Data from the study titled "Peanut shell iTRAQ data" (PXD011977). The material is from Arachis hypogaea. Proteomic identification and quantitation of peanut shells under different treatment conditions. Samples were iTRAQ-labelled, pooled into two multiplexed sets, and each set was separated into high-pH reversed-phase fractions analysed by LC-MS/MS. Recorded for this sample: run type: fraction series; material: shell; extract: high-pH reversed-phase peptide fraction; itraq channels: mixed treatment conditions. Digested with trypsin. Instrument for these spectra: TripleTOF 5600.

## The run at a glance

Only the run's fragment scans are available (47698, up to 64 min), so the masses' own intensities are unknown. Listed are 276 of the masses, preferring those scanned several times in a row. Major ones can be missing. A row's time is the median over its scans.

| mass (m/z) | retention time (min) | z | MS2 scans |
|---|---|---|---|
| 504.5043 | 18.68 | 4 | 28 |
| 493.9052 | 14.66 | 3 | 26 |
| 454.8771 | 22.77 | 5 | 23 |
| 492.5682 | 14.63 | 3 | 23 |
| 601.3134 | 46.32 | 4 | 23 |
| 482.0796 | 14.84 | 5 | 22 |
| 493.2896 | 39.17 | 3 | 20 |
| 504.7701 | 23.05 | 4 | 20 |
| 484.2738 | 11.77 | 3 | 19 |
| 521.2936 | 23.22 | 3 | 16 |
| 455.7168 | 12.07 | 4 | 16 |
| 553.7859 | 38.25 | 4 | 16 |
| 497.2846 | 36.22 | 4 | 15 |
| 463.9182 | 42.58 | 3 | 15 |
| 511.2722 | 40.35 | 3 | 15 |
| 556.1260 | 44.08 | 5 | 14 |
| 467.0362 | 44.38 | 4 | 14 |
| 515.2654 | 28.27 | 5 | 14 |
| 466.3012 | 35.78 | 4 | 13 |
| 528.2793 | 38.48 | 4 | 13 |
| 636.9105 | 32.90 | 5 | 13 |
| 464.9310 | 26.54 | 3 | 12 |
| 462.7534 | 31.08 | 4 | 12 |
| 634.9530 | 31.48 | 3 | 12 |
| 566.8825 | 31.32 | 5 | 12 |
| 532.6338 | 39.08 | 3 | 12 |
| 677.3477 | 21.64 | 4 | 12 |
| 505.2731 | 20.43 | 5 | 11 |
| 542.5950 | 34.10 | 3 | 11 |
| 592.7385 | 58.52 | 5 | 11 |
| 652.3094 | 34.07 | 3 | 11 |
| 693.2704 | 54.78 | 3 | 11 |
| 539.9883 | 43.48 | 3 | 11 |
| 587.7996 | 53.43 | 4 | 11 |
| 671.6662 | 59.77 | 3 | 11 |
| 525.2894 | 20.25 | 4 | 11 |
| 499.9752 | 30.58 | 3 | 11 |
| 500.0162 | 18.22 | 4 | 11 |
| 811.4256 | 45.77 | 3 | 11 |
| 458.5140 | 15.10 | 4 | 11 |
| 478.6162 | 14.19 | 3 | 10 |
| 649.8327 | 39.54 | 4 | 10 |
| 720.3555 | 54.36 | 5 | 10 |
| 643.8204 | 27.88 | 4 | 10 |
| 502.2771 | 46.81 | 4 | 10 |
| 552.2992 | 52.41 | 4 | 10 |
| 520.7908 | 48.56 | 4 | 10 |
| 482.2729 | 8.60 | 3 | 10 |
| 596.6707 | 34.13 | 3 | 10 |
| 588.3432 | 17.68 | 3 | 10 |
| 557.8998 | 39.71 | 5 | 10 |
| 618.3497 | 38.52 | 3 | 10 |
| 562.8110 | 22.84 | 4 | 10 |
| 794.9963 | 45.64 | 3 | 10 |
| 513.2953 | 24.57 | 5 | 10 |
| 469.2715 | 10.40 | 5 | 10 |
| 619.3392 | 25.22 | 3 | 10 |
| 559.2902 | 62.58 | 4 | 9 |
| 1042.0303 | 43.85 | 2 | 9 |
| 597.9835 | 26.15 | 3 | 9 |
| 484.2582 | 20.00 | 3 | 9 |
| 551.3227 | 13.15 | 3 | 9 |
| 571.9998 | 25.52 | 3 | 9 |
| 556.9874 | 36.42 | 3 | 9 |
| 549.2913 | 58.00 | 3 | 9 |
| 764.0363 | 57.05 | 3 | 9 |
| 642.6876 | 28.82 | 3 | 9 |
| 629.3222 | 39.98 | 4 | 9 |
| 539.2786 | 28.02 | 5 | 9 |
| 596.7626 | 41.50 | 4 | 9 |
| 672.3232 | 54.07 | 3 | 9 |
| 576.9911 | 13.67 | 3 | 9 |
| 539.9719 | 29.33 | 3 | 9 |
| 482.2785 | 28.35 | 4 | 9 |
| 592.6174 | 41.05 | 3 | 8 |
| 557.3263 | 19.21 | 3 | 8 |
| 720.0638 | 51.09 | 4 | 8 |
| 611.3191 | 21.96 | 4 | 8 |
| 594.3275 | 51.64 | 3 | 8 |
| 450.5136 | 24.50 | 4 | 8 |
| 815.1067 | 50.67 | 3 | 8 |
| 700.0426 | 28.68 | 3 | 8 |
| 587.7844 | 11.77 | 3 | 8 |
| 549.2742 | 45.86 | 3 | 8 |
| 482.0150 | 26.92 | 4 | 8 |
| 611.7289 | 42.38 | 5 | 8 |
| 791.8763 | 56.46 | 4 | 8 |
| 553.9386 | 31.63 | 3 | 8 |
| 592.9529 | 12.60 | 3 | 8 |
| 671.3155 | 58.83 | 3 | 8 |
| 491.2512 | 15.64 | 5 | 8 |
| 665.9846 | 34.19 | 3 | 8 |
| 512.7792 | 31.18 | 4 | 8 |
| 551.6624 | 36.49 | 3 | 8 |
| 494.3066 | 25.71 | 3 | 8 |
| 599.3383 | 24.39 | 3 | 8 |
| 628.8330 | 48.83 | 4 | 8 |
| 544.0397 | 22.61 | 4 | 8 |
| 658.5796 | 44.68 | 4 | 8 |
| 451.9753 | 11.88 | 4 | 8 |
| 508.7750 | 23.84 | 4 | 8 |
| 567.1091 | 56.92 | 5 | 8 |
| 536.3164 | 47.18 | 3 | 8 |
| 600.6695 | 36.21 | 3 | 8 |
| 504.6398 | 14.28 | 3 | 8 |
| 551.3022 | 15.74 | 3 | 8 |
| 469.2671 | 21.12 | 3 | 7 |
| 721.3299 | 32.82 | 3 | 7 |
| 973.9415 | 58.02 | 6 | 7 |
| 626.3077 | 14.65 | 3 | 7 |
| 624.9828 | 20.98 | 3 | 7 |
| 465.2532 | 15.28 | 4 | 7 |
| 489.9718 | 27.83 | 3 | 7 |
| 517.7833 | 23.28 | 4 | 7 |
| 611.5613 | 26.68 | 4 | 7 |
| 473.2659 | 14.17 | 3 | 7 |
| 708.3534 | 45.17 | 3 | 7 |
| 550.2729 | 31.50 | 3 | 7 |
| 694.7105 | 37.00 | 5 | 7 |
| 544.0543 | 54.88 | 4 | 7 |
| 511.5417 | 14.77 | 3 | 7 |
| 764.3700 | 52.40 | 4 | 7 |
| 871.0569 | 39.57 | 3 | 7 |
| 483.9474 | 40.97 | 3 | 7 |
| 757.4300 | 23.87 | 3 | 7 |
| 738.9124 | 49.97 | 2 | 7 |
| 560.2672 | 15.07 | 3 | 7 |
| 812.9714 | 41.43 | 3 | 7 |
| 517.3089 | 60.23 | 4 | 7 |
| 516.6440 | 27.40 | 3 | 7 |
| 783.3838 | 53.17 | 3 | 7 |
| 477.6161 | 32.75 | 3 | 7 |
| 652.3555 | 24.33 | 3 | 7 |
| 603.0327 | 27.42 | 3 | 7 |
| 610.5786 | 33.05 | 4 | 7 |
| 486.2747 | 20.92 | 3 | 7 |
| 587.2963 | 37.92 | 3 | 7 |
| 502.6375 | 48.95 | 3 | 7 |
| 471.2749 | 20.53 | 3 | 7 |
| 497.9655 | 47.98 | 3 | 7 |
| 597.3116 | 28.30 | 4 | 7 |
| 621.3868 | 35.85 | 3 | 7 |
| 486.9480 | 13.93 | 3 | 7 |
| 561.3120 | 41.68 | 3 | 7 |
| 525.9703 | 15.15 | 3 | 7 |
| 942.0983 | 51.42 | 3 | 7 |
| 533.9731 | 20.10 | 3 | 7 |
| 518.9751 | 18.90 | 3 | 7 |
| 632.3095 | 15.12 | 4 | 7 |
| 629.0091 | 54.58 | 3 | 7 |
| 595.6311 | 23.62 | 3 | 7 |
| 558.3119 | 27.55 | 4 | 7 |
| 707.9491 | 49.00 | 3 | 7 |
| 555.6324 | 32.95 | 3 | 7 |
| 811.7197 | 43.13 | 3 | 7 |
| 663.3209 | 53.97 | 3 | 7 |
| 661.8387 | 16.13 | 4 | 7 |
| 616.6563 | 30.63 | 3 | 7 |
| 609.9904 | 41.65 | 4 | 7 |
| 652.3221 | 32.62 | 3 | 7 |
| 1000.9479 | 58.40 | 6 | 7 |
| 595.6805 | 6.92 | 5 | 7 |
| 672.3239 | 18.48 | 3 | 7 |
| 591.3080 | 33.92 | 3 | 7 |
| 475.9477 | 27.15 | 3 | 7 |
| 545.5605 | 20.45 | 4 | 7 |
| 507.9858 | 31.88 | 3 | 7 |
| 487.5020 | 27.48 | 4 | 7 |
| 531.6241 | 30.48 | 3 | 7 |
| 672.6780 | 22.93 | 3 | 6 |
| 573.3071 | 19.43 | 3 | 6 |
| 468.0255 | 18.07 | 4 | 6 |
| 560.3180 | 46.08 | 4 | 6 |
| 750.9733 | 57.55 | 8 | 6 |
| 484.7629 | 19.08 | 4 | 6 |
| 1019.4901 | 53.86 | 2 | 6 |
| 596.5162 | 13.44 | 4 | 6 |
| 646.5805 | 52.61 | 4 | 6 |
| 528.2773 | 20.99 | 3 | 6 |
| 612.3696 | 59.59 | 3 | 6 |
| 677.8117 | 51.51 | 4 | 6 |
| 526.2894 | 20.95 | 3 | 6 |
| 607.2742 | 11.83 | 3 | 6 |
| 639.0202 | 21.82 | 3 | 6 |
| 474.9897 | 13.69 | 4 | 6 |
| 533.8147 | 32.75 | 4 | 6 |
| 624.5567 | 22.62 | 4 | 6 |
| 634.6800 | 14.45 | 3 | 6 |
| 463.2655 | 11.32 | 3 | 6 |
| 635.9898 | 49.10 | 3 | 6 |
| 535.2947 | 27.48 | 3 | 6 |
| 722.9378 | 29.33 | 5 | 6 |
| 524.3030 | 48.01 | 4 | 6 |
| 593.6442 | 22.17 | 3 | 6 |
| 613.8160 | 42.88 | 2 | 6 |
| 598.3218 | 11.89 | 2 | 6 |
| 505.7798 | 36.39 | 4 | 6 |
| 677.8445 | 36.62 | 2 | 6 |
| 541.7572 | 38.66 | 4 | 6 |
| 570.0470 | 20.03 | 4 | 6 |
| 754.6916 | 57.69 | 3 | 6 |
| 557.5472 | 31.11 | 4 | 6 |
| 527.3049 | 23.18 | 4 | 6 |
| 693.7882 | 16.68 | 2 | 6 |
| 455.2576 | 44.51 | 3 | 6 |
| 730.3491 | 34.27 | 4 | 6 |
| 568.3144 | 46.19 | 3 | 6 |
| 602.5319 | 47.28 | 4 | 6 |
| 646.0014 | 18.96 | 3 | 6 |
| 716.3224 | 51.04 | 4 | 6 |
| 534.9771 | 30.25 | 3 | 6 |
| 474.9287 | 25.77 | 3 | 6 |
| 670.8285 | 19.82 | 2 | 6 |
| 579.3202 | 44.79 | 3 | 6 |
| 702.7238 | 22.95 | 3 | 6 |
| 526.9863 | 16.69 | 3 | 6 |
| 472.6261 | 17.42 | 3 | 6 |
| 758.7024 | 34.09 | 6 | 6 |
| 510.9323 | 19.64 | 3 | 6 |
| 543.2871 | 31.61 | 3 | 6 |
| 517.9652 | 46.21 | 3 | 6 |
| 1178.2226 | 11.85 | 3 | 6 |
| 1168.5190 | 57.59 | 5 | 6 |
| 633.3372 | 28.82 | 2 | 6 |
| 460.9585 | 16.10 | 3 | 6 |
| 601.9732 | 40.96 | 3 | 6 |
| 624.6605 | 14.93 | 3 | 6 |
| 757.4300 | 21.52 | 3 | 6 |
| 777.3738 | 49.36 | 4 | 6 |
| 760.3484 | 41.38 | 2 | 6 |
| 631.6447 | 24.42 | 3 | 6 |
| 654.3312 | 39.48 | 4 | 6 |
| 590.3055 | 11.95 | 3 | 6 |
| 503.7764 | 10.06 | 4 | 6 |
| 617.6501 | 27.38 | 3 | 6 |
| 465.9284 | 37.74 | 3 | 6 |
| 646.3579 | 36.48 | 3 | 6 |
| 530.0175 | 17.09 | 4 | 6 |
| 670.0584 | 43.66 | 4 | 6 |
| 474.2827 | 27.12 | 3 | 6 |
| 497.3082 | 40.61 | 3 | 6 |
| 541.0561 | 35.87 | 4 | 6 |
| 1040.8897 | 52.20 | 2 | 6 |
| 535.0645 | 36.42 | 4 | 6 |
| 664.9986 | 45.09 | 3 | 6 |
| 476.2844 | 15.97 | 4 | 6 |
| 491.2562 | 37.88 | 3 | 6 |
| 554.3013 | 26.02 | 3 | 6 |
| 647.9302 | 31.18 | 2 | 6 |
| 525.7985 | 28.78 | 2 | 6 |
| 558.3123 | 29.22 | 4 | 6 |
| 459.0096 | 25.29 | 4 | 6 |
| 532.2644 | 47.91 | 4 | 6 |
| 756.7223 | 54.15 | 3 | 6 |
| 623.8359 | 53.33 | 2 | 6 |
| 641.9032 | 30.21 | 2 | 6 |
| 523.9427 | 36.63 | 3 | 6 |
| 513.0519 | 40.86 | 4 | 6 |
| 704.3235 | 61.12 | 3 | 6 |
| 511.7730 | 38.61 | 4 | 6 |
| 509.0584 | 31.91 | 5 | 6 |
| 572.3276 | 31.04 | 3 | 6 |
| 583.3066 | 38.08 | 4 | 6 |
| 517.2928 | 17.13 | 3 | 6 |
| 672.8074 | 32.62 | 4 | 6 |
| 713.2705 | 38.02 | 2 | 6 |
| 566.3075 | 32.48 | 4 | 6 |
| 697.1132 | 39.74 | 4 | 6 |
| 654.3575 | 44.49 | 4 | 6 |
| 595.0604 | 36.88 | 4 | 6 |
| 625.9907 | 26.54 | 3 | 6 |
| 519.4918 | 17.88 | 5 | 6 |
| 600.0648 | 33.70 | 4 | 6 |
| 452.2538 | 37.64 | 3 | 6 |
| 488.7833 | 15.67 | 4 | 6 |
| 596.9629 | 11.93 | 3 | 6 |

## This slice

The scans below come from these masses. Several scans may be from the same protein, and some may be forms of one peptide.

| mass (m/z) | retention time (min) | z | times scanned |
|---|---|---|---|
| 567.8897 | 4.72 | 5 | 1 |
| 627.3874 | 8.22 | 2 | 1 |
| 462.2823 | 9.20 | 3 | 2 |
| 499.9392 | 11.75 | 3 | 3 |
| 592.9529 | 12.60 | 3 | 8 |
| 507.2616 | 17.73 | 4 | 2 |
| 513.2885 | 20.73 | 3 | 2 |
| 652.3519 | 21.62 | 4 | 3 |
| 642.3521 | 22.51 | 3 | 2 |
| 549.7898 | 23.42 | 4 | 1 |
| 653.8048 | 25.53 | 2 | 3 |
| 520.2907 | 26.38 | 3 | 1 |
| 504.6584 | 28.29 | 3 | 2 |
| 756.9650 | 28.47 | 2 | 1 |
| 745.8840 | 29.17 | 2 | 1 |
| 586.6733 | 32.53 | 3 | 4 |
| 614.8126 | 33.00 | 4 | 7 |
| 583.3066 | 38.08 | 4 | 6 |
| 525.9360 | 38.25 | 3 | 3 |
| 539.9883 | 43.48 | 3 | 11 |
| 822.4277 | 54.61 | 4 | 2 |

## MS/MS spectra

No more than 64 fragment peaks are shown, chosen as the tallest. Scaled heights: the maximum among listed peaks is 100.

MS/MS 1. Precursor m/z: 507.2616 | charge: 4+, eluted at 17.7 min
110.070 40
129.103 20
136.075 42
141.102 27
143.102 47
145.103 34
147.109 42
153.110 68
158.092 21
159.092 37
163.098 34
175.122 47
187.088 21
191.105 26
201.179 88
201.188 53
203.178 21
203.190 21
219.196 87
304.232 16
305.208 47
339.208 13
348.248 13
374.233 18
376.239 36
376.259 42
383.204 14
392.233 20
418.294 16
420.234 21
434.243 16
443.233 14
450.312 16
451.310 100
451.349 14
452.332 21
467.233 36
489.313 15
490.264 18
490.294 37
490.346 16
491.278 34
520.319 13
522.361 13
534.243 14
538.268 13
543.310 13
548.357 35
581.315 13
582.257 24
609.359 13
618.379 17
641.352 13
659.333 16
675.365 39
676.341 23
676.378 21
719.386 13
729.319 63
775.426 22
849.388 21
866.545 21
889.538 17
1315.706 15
Best match: no peptide assigned

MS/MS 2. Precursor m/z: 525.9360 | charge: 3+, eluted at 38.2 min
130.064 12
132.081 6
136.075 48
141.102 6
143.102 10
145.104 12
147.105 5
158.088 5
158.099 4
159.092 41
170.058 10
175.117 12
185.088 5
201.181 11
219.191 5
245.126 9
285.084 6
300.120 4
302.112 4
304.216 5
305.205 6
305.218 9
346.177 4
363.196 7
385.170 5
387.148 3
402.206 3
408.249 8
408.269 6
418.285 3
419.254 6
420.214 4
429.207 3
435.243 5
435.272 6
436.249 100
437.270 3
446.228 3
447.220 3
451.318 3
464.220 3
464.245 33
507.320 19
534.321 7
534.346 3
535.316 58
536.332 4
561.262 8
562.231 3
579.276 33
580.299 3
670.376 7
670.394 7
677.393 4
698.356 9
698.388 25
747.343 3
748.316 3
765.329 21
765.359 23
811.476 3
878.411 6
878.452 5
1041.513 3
Best match: (+304.21)-MVYIWDTTSR (99%)
Fragment annotation: 175.12 (y_1), 363.20 (y_3), 464.25 (y_4), 579.28 (y_5), 765.36 (y_6), 878.45 (y_7), 1041.51 (y_8), 436.25 (b_1), 535.32 (b_2), 698.39 (b_3), 811.48 (b_4), 158.09 (y_1-NH3), 245.13 (y_2-NH3), 346.18 (y_3-NH3), 446.23 (y_4-H2O), 447.22 (y_4-NH3), 561.26 (y_5-H2O), 562.23 (y_5-NH3), 747.34 (y_6-H2O), 748.32 (y_6-NH3), 408.25 (a_1), 507.32 (a_2), 670.39 (a_3), 302.11 (int WD), 136.08 (imm(Y)), 159.09 (imm(W)), 305.22 (intact tag)

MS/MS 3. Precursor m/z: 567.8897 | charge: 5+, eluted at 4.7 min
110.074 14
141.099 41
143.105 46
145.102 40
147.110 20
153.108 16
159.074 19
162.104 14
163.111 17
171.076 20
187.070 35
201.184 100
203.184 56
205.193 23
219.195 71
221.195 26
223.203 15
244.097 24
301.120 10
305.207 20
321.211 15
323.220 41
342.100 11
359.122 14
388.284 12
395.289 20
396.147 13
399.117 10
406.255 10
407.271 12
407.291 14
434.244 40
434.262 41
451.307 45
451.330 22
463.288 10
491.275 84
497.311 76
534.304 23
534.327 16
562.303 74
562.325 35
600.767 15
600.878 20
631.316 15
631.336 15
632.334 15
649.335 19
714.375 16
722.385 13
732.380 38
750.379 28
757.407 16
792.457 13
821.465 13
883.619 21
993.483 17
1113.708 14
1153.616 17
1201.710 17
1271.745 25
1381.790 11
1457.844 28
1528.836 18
Best match: (+304.21)-EGASTAGDQDAAGEASTEK(+304.21)K(+304.21) (99%)
Fragment annotation: 451.31 (y_1), 883.62 (y_2), 1113.71 (y_4), 600.88 (y_5++), 1271.75 (y_6), 1457.84 (y_8), 1528.84 (y_9), 434.26 (b_1), 491.28 (b_2), 562.30 (b_3), 649.34 (b_4), 750.38 (b_5), 993.48 (b_8), 631.34 (b_4-H2O), 732.38 (b_5-H2O), 406.26 (a_1), 463.29 (a_2), 534.33 (a_3), 722.39 (a_5), 359.12 (int DQD), 305.21 (intact tag)

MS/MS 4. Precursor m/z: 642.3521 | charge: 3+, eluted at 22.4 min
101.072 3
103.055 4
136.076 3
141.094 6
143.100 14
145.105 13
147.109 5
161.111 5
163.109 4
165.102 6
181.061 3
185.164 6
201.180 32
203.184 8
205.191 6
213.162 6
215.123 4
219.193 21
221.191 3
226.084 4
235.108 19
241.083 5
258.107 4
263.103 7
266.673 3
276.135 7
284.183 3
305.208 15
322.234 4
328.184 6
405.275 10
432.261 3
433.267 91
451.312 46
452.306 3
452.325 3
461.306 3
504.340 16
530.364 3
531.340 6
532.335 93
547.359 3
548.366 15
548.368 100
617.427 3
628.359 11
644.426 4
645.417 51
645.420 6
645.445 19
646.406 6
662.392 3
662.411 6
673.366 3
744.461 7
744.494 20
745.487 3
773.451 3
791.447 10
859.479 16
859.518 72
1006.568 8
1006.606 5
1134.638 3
Best match: (+304.21)-QVLVDFQENPK(+304.21) (99%)
Fragment annotation: 451.31 (y_1), 548.37 (y_2), 662.41 (y_3), 791.45 (y_4), 433.27 (b_1), 532.34 (b_2), 645.42 (b_3), 744.49 (b_4), 859.52 (b_5), 1006.61 (b_6), 1134.64 (b_7), 530.36 (y_2-H2O), 531.34 (y_2-NH3), 773.45 (y_4-H2O), 405.28 (a_1), 504.34 (a_2), 617.43 (a_3), 185.16 (int VL-CO), 213.16 (int VL), 235.11 (int DF-CO), 258.11 (int QE), 263.10 (int DF), 276.14 (int FQ), 328.18 (int LVD), 101.07 (imm(Q)), 305.21 (intact tag), 745.49 (b_4 isotope)

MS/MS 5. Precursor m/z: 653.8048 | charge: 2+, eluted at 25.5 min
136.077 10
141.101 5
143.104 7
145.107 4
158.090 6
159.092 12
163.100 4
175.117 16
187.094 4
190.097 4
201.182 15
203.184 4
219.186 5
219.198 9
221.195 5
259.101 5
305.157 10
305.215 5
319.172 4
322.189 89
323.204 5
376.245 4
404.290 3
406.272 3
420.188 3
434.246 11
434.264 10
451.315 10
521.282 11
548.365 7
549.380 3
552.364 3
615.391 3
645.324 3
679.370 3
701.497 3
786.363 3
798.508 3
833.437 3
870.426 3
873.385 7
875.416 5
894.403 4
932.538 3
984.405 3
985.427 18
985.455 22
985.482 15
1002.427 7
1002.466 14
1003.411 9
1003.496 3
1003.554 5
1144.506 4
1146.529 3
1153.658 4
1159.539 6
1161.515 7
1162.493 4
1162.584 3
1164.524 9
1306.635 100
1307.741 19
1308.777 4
Best match: (+304.21)-ESWYDFR (99%)
Fragment annotation: 175.12 (y_1), 322.19 (y_2), 786.36 (y_5), 873.39 (y_6), 434.26 (b_1), 521.28 (b_2), 870.43 (b_4), 985.46 (b_5), 158.09 (y_1-NH3), 305.16 (y_2-NH3), 420.19 (y_3-NH3), 406.27 (a_1), 679.37 (a_3), 645.32 (precursor-NH3++), 1306.64 (precursor), 136.08 (imm(Y)), 159.09 (imm(W)), 305.22 (intact tag)

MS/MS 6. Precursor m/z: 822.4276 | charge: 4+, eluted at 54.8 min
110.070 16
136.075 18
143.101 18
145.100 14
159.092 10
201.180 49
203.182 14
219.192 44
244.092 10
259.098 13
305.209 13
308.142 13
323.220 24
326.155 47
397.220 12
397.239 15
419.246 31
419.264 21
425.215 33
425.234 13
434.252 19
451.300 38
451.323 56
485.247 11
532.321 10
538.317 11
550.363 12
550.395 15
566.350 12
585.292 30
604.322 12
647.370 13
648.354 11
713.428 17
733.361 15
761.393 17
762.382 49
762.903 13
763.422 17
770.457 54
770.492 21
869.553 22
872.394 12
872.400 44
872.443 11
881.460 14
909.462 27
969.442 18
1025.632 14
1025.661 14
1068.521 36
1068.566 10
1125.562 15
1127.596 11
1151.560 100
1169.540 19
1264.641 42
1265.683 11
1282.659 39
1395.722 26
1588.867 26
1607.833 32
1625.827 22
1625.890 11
Best match: unidentified

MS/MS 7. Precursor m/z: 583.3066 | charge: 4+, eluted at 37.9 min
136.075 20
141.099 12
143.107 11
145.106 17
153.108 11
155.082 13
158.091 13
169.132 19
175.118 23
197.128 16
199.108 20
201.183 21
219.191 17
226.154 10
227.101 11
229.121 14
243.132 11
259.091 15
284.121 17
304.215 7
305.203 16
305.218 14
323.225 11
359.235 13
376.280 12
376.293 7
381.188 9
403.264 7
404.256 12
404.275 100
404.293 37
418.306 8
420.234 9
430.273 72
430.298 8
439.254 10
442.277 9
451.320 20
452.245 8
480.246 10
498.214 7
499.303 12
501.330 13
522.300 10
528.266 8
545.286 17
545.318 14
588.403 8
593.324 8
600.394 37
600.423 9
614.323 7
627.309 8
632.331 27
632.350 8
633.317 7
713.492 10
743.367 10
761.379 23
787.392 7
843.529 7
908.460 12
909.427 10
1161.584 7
Best match: (+304.21)-VPVLETPEGPVFESN(+0.98)AIAR (99%)
Fragment annotation: 175.12 (y_1), 359.24 (y_3), 430.27 (y_4), 545.32 (y_5), 632.33 (y_6), 761.38 (y_7), 381.19 (y_7++), 908.46 (y_8), 1161.58 (y_11), 404.28 (b_1), 501.33 (b_2), 600.39 (b_3), 713.49 (b_4), 158.09 (y_1-NH3), 229.12 (y_2-NH3), 528.27 (y_5-NH3), 614.32 (y_6-H2O), 743.37 (y_7-H2O), 376.28 (a_1), 155.08 (int GP), 169.13 (int PV-CO), 197.13 (int PV), 199.11 (int TP), 227.10 (int PE), 243.13 (int LE), 284.12 (int PEG), 439.25 (int PVLE), 480.25 (int PEGPV), 627.31 (int PEGPVF)

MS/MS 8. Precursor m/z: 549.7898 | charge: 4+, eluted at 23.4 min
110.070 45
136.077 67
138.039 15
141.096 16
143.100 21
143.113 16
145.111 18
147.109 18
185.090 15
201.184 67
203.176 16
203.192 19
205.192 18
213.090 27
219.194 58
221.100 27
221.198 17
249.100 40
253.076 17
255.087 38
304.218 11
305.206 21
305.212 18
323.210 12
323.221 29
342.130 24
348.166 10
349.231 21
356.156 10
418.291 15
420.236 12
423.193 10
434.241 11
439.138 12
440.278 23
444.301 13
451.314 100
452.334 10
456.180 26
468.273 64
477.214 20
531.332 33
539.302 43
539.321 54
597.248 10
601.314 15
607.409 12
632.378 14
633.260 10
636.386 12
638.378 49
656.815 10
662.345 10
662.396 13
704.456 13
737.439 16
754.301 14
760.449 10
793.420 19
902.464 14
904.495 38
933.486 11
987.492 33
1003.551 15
Best match: (+304.21)-YAVVPDENVSGQTSGLVR selected as M+1 (90%); else (+304.21)-YAVVPDEN(+0.98)VSGQTSGLVR (10%)
A deamidated peptide is hard to tell from a heavier isotope of the unmodified one.
Fragment annotation (first sequence): 444.30 (y_4), 531.33 (y_5), 632.38 (y_6), 760.45 (y_7), 904.50 (y_9), 1003.55 (y_10), 468.27 (b_1), 539.32 (b_2), 638.38 (b_3), 737.44 (b_4), 440.28 (a_1), 342.13 (int PDE), 456.18 (int PDEN), 136.08 (imm(Y)), 305.21 (intact tag)

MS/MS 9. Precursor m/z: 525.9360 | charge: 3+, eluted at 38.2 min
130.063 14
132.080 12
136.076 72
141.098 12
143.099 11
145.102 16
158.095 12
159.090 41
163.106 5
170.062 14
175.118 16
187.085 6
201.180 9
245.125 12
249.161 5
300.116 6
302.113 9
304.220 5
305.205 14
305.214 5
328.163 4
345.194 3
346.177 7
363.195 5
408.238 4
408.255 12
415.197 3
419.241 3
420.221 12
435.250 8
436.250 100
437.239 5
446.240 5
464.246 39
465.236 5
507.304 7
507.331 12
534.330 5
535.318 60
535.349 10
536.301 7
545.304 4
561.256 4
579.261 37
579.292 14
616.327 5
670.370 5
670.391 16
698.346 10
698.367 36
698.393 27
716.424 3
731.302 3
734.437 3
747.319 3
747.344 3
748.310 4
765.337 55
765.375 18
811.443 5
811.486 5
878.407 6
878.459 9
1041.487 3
Same precursor as scan 2 and at about the same time. Shared peaks include that scan's b_1, b_2, b_3, b_4, y_1, y_3, y_4 and y_7.
Best match: (+304.21)-MVYIWDTTSR (99%)
Fragment annotation: 175.12 (y_1), 363.20 (y_3), 464.25 (y_4), 579.26 (y_5), 765.34 (y_6), 878.46 (y_7), 1041.49 (y_8), 436.25 (b_1), 535.32 (b_2), 698.39 (b_3), 811.49 (b_4), 158.10 (y_1-NH3), 245.13 (y_2-NH3), 345.19 (y_3-H2O), 346.18 (y_3-NH3), 446.24 (y_4-H2O), 561.26 (y_5-H2O), 747.34 (y_6-H2O), 748.31 (y_6-NH3), 408.26 (a_1), 507.33 (a_2), 670.39 (a_3), 302.11 (int WD), 415.20 (int IWD), 136.08 (imm(Y)), 159.09 (imm(W)), 305.21 (intact tag)

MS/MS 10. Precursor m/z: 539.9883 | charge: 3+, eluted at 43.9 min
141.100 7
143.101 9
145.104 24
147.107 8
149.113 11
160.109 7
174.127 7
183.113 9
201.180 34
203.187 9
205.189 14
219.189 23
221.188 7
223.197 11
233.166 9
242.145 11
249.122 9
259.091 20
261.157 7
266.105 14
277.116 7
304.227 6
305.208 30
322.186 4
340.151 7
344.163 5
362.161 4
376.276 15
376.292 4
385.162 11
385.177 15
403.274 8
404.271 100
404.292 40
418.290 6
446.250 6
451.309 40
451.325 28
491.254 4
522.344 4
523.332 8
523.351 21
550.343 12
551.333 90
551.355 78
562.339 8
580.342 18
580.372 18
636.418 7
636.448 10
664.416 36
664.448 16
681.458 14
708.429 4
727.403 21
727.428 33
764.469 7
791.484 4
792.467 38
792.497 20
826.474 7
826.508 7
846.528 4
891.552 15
Best match: (+304.21)-VFLQVFEK(+304.21) (90%); else (+304.21)-VFIQVFEK(+304.21) (5%)
Mass alone cannot separate the I and L versions.
Fragment annotation (first sequence): 451.33 (y_1), 580.37 (y_2), 727.43 (y_3), 826.51 (y_4), 404.29 (b_1), 551.36 (b_2), 664.45 (b_3), 792.50 (b_4), 891.55 (b_5), 562.34 (y_2-H2O), 376.29 (a_1), 523.35 (a_2), 636.45 (a_3)

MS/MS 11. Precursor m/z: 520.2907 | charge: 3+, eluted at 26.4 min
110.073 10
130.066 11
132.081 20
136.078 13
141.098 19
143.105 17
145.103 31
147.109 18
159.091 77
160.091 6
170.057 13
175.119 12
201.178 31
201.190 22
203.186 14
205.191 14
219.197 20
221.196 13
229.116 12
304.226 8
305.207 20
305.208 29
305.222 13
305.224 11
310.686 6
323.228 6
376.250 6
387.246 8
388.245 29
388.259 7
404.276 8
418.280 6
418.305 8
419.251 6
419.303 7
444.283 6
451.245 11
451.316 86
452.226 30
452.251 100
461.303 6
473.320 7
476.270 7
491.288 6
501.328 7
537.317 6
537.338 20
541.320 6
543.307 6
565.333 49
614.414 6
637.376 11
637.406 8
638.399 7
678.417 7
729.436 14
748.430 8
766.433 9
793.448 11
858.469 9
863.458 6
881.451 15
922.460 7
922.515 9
Best match: (+304.21)-M(+15.99)ILDEWK(+304.21) (99%)
Fragment annotation: 451.32 (y_1), 637.41 (y_2), 766.43 (y_3), 881.45 (y_4), 452.25 (b_1), 565.33 (b_2), 678.42 (b_3), 793.45 (b_4), 922.46 (b_5), 310.69 (y_2-NH3++), 748.43 (y_3-H2O), 863.46 (y_4-H2O), 501.33 (b_2-CH4SO), 614.41 (b_3-CH4SO), 729.44 (b_4-CH4SO), 537.34 (a_2), 159.09 (imm(W)), 305.21 (intact tag), 160.09 (imm(W) isotope)

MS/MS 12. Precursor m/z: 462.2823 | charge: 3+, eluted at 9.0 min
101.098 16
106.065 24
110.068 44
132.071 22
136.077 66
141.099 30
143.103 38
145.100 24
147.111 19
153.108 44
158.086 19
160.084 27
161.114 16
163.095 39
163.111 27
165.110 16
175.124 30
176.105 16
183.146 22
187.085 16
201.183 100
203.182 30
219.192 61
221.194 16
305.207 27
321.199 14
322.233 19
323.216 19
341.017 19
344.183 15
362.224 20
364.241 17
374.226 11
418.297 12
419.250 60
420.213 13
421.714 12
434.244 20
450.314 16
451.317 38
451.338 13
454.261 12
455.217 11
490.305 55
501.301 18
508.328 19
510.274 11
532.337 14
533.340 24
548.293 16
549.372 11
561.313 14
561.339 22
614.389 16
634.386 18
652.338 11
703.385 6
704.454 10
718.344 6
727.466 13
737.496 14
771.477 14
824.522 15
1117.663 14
Best match: (+304.21)-NAAPLYK(+304.21) (99%)
Fragment annotation: 451.32 (y_1), 614.39 (y_2), 727.47 (y_3), 364.24 (y_3++), 824.52 (y_4), 419.25 (b_1), 490.31 (b_2), 561.34 (b_3), 771.48 (b_5), 533.34 (a_3), 136.08 (imm(Y))

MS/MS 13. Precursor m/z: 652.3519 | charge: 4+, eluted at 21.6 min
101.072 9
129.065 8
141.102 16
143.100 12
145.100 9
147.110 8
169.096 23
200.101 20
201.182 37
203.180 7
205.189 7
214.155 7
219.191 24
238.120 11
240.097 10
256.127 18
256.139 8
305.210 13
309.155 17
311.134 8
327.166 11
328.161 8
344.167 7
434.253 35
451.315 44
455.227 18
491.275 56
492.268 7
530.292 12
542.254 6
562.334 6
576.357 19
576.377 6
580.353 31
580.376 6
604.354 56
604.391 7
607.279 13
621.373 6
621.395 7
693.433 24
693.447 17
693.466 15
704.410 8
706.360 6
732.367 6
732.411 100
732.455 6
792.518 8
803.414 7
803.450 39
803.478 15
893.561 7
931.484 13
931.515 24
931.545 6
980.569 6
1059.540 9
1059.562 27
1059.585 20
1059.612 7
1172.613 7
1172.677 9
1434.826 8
Best match: (+304.21)-EGLQAQQIPASAQSTVLEK(+304.21) (99%)
Fragment annotation: 451.32 (y_1), 580.35 (y_2), 693.45 (y_3), 792.52 (y_4), 893.56 (y_5), 980.57 (y_6), 1434.83 (y_11), 434.25 (b_1), 491.28 (b_2), 604.35 (b_3), 732.41 (b_4), 803.45 (b_5), 931.52 (b_6), 1059.59 (b_7), 1172.68 (b_8), 562.33 (y_2-H2O), 576.36 (a_3), 141.10 (int PA-CO), 169.10 (int PA), 200.10 (int QA), 238.12 (int PAS-H2O), 256.13 (int PAS), 327.17 (int PASA), 328.16 (int QAQ), 455.23 (int PASAQ), 542.25 (int PASAQS), 101.07 (imm(Q)), 305.21 (intact tag)

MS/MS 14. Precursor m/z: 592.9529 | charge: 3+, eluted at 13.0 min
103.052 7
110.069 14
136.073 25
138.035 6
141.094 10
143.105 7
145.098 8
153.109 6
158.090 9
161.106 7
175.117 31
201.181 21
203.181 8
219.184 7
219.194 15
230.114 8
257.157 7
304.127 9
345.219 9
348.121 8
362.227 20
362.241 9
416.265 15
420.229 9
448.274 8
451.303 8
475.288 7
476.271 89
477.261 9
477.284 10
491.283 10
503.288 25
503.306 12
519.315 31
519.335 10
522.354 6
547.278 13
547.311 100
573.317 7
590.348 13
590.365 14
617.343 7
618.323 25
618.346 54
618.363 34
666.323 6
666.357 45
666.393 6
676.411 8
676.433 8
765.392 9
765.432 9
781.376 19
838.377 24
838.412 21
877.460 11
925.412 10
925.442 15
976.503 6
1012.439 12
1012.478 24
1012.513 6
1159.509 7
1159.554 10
Best match: (+304.21)-GNAAFSSGDYSAAVR (99%)
Fragment annotation: 175.12 (y_1), 345.22 (y_3), 416.27 (y_4), 503.29 (y_5), 666.36 (y_6), 781.38 (y_7), 838.41 (y_8), 925.44 (y_9), 1012.48 (y_10), 1159.55 (y_11), 362.23 (b_1), 476.27 (b_2), 547.31 (b_3), 618.35 (b_4), 765.43 (b_5), 158.09 (y_1-NH3), 257.16 (y_2-NH3), 448.27 (a_2), 519.32 (a_3), 590.35 (a_4), 230.11 (int SAA), 136.07 (imm(Y))

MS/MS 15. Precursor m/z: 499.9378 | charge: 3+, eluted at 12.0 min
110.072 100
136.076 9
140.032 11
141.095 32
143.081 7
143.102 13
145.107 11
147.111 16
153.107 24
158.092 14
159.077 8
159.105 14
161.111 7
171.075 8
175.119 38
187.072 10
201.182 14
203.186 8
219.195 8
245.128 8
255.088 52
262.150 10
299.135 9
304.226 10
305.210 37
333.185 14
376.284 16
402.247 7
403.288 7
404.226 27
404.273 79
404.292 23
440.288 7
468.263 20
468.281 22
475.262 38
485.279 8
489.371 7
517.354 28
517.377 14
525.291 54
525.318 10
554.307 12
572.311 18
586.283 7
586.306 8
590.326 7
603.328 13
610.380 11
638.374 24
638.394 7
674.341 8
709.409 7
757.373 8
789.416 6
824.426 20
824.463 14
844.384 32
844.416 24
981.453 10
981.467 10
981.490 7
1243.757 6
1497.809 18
Best match: (+304.21)-YGLADAQAAASR (99%)
Fragment annotation: 175.12 (y_1), 262.15 (y_2), 333.19 (y_3), 404.23 (y_4), 475.26 (y_5), 603.33 (y_6), 674.34 (y_7), 789.42 (y_8), 468.28 (b_1), 525.29 (b_2), 638.37 (b_3), 709.41 (b_4), 824.46 (b_5), 158.09 (y_1-NH3), 245.13 (y_2-NH3), 586.28 (y_6-NH3), 440.29 (a_1), 610.38 (a_3), 1497.81 (precursor), 136.08 (imm(Y)), 305.21 (intact tag)

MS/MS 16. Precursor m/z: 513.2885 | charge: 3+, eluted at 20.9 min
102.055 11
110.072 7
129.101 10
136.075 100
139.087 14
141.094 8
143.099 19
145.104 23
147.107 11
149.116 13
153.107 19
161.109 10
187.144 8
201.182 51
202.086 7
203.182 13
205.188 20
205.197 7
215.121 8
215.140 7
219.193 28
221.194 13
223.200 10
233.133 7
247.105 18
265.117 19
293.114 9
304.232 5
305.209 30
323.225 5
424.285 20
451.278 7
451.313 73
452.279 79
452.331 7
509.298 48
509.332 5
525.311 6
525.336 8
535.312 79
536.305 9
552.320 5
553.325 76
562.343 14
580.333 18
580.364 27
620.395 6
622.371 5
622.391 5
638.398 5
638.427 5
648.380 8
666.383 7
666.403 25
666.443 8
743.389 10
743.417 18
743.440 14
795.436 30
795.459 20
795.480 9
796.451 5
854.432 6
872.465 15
Best match: (+304.21)-FTIEYEK(+304.21) (99%)
Fragment annotation: 451.31 (y_1), 580.36 (y_2), 743.42 (y_3), 872.47 (y_4), 452.28 (b_1), 553.33 (b_2), 666.40 (b_3), 795.46 (b_4), 562.34 (y_2-H2O), 854.43 (y_4-H2O), 535.31 (b_2-H2O), 648.38 (b_3-H2O), 424.29 (a_1), 525.34 (a_2), 638.43 (a_3), 187.14 (int TI-CO), 215.14 (int TI), 265.12 (int EY-CO), 293.11 (int EY), 102.06 (imm(E)), 136.08 (imm(Y)), 305.21 (intact tag), 796.45 (b_4 isotope)

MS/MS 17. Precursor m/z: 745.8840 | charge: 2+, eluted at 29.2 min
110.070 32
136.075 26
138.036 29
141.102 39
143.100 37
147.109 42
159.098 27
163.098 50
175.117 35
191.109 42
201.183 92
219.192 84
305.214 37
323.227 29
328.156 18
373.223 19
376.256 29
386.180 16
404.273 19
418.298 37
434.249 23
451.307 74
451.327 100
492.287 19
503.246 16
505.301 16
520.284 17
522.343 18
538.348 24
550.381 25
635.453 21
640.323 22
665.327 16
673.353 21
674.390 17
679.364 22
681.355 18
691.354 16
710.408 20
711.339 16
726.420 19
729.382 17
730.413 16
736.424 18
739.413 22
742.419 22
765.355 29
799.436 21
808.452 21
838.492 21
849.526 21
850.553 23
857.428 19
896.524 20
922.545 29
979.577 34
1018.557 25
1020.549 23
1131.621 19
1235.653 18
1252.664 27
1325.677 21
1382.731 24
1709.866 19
Best match: not identified

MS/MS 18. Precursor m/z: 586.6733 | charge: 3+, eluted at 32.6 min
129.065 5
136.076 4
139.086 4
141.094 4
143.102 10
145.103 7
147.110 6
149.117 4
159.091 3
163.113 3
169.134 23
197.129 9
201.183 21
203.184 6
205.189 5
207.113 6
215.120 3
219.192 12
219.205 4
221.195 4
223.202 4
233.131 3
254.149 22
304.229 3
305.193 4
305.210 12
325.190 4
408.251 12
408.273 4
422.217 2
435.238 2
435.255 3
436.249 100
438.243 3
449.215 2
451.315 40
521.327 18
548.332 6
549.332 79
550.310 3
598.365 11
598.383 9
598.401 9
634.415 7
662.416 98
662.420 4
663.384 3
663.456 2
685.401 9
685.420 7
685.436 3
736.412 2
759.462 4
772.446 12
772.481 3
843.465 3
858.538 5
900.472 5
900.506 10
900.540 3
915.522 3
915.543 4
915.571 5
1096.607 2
Best match: (+304.21)-MILPVGASSFK(+304.21) (99%)
Fragment annotation: 451.32 (y_1), 598.38 (y_2), 685.42 (y_3), 772.45 (y_4), 843.47 (y_5), 900.51 (y_6), 1096.61 (y_8), 436.25 (b_1), 549.33 (b_2), 662.42 (b_3), 759.46 (b_4), 858.54 (b_5), 915.57 (b_6), 408.25 (a_1), 521.33 (a_2), 634.42 (a_3), 129.07 (int GA), 169.13 (int PV-CO), 197.13 (int PV), 254.15 (int PVG), 325.19 (int PVGA), 305.21 (intact tag)

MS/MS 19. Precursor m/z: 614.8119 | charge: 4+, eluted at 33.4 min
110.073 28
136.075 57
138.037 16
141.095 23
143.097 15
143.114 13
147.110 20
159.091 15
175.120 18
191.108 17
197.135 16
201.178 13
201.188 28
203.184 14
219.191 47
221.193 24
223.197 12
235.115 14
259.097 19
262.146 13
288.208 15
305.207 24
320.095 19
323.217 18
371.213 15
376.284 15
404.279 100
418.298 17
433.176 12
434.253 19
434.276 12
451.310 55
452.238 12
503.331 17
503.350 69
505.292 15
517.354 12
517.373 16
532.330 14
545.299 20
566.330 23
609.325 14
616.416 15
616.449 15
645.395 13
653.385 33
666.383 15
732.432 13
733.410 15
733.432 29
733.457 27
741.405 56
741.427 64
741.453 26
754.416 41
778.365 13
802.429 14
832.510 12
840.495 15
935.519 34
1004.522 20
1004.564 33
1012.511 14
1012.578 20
Best match: (+304.21)-VVIGM(+15.99)DVAASEFYTSDK(+304.21) (99%)
Fragment annotation: 451.31 (y_1), 566.33 (y_2), 653.39 (y_3), 754.42 (y_4), 404.28 (b_1), 503.35 (b_2), 616.45 (b_3), 935.52 (b_6), 434.28 (y_1-NH3), 376.28 (a_1), 320.10 (int GM(+15.99)D), 433.18 (int IGM(+15.99)D), 136.08 (imm(Y)), 305.21 (intact tag)

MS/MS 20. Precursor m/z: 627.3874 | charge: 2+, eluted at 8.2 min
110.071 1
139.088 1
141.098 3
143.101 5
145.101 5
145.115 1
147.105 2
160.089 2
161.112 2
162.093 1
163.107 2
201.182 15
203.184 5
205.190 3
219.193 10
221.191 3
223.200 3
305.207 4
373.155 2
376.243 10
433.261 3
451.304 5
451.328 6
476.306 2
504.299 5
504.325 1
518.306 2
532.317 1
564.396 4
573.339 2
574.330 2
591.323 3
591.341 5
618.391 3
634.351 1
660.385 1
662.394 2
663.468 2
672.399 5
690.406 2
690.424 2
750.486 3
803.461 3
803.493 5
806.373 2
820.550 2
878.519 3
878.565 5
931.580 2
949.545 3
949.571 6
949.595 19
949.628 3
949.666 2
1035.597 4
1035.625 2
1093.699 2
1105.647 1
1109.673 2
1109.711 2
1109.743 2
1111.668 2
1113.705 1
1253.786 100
Best match: (+304.21)-AGASVLK(+304.21) (99%)
Fragment annotation: 451.33 (y_1), 564.40 (y_2), 663.47 (y_3), 750.49 (y_4), 878.57 (y_6), 376.24 (b_1), 433.26 (b_2), 504.30 (b_3), 591.34 (b_4), 690.41 (b_5), 803.49 (b_6), 573.34 (b_4-H2O), 672.40 (b_5-H2O), 476.31 (a_3), 618.39 (precursor-H2O++), 1253.79 (precursor), 305.21 (intact tag)

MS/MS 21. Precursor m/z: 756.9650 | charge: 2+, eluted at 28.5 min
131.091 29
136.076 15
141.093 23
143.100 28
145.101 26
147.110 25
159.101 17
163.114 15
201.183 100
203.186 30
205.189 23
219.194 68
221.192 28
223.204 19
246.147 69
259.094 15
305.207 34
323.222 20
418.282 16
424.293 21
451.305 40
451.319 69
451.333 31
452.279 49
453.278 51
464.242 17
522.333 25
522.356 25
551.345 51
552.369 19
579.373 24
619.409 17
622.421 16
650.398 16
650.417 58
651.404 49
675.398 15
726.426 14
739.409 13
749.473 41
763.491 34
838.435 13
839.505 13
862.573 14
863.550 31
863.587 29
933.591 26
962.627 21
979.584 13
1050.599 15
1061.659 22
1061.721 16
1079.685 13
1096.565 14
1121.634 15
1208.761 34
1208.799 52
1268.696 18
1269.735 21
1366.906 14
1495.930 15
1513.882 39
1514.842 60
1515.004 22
Best match: (+304.21)-FVVIVAQ(+0.98)K(+304.21) (90%)
Fragment annotation: 451.32 (y_1), 651.40 (y_3), 863.55 (y_5), 962.63 (y_6), 1061.66 (y_7), 452.28 (b_1), 551.35 (b_2), 650.42 (b_3), 763.49 (b_4), 862.57 (b_5), 933.59 (b_6), 424.29 (a_1), 622.42 (a_3), 305.21 (intact tag)

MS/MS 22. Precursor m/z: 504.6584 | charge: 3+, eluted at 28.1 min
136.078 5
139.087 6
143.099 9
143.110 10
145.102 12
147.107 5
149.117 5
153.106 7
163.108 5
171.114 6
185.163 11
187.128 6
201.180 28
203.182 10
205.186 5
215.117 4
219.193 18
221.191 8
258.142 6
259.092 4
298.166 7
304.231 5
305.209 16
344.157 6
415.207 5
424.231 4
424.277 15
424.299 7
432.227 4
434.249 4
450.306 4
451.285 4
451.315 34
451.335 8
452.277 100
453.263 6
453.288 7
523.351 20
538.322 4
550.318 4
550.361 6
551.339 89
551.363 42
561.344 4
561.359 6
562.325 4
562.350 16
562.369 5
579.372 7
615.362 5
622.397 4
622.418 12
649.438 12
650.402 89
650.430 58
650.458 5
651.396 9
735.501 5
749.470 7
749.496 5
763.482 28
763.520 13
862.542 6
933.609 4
Relative to scan 21, this peptide measures about 0.96 Da lighter. Recurring here: that scan's b_1, b_2, b_3, b_6 and y_1.
Best match: (+304.21)-FVVIVAQK(+304.21) (99%)
Fragment annotation: 451.32 (y_1), 579.37 (y_2), 650.40 (y_3), 749.47 (y_4), 452.28 (b_1), 551.34 (b_2), 650.43 (b_3), 763.52 (b_4), 862.54 (b_5), 933.61 (b_6), 561.36 (y_2-H2O), 562.35 (y_2-NH3), 424.28 (a_1), 523.35 (a_2), 622.42 (a_3), 735.50 (a_4), 171.11 (int VA), 305.21 (intact tag), 651.40 (y_3 isotope)

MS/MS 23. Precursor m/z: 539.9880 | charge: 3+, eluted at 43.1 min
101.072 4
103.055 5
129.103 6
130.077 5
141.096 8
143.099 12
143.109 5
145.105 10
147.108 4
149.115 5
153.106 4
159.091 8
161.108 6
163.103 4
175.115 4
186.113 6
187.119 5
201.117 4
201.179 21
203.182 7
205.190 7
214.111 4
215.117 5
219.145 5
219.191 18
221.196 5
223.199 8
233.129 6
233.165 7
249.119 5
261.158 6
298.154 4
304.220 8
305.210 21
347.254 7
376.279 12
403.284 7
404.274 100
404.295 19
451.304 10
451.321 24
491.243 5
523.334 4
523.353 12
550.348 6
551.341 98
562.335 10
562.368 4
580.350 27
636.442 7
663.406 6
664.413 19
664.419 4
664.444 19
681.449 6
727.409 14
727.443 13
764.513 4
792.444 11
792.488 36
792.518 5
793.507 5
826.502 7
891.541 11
The same precursor as scan 10. Shared peaks include scan 10's b_3, b_4, b_5, y_1, y_3 and y_4.
Best match: (+304.21)-VFLQVFEK(+304.21) (90%); else (+304.21)-VFIQVFEK(+304.21) (5%)
Mass alone cannot separate the I and L versions.
Fragment annotation (first sequence): 451.32 (y_1), 580.35 (y_2), 727.44 (y_3), 826.50 (y_4), 404.27 (b_1), 551.34 (b_2), 664.44 (b_3), 792.49 (b_4), 891.54 (b_5), 562.34 (y_2-H2O), 376.28 (a_1), 523.35 (a_2), 636.44 (a_3), 233.17 (int FL-CO), 261.16 (int FL), 101.07 (imm(Q)), 305.21 (intact tag)

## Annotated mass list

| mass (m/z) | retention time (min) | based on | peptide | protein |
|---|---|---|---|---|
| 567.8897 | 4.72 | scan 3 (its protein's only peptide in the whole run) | (+304.21)-EGASTAGDQDAAGEASTEK(+304.21)K(+304.21) | Co-chaperone protein p23 (A0A445E5M1) (rests on one peptide) |
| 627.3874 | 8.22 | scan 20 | (+304.21)-AGASVLK(+304.21) | phosphopyruvate hydratase (A0A445CQ67) |
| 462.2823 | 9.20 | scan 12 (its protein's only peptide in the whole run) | (+304.21)-NAAPLYK(+304.21) | Glutathione peroxidase (A0A445DNI0) (rests on one peptide) |
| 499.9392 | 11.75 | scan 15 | (+304.21)-YGLADAQAAASR | STI1 domain-containing protein (A0A445D9P5) |
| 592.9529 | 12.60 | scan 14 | (+304.21)-GNAAFSSGDYSAAVR | a variant or close relative of STI1 domain-containing protein (A0A445D9P5) |
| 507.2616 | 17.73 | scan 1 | not assigned | - |
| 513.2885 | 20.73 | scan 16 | (+304.21)-FTIEYEK(+304.21) | Bet v I/Major latex protein domain-containing protein (A0A445C4Z4) |
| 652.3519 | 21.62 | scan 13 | (+304.21)-EGLQAQQIPASAQSTVLEK(+304.21) | IBB domain-containing protein (A0A445BKU3) |
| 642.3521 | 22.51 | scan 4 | (+304.21)-QVLVDFQENPK(+304.21) | STI1 domain-containing protein (A0A445D9P5) |
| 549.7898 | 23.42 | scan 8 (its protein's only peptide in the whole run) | (+304.21)-YAVVPDENVSGQTSGLVR selected as M+1 | RCC1-like domain-containing protein (A0A445C178) (rests on one peptide) |
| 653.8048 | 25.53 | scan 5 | (+304.21)-ESWYDFR | Probable glucan 1,3-alpha-glucosidase (A0A444XX03) |
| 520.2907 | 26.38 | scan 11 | (+304.21)-M(+15.99)ILDEWK(+304.21) | Elongation factor 1-gamma (A0A444XX41) |
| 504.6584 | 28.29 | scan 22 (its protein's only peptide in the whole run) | (+304.21)-FVVIVAQK(+304.21) | Protein argonaute (A0A445DKV8) (rests on one peptide) |
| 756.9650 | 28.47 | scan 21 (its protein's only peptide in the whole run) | (+304.21)-FVVIVAQ(+0.98)K(+304.21) | Protein argonaute (A0A445DKV8) (rests on one peptide) |
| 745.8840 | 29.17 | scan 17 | not assigned | - |
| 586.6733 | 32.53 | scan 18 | (+304.21)-MILPVGASSFK(+304.21) | phosphopyruvate hydratase (A0A445CQ67) |
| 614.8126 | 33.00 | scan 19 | (+304.21)-VVIGM(+15.99)DVAASEFYTSDK(+304.21) | phosphopyruvate hydratase (A0A445CQ67) |
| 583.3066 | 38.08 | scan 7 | (+304.21)-VPVLETPEGPVFESN(+0.98)AIAR | Elongation factor 1-gamma (A0A444XX41) |
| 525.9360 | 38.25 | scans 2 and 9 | (+304.21)-MVYIWDTTSR | Uncharacterized protein (A0A445CSB3) |
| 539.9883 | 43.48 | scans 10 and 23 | (+304.21)-VFLQVFEK(+304.21) | Bet v I/Major latex protein domain-containing protein (A0A445C4Z4) |
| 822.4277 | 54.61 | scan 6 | not assigned | - |

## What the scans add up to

- Scans 4, 14 and 15: 3 peptides of STI1 domain-containing protein (Ahy_A05g025844, A0A445D9P5) or of its close relatives.
- Scans 7 and 11: 2 peptides of Elongation factor 1-gamma (Ahy_B08g089274, A0A444XX41). These scans cover residues 78-96 and 297-303 of its 445 residues.
- Scans 10, 16 and 23: 2 peptides of Bet v I/Major latex protein domain-containing protein (Ahy_A07g031749, A0A445C4Z4). These scans cover residues 101-108 and 117-123 of its 152 residues.
- Scans 18, 19 and 20: 3 peptides of phosphopyruvate hydratase (Ahy_A06g027922, A0A445CQ67). These scans cover residues 126-132, 174-184 and 245-261 of its 444 residues.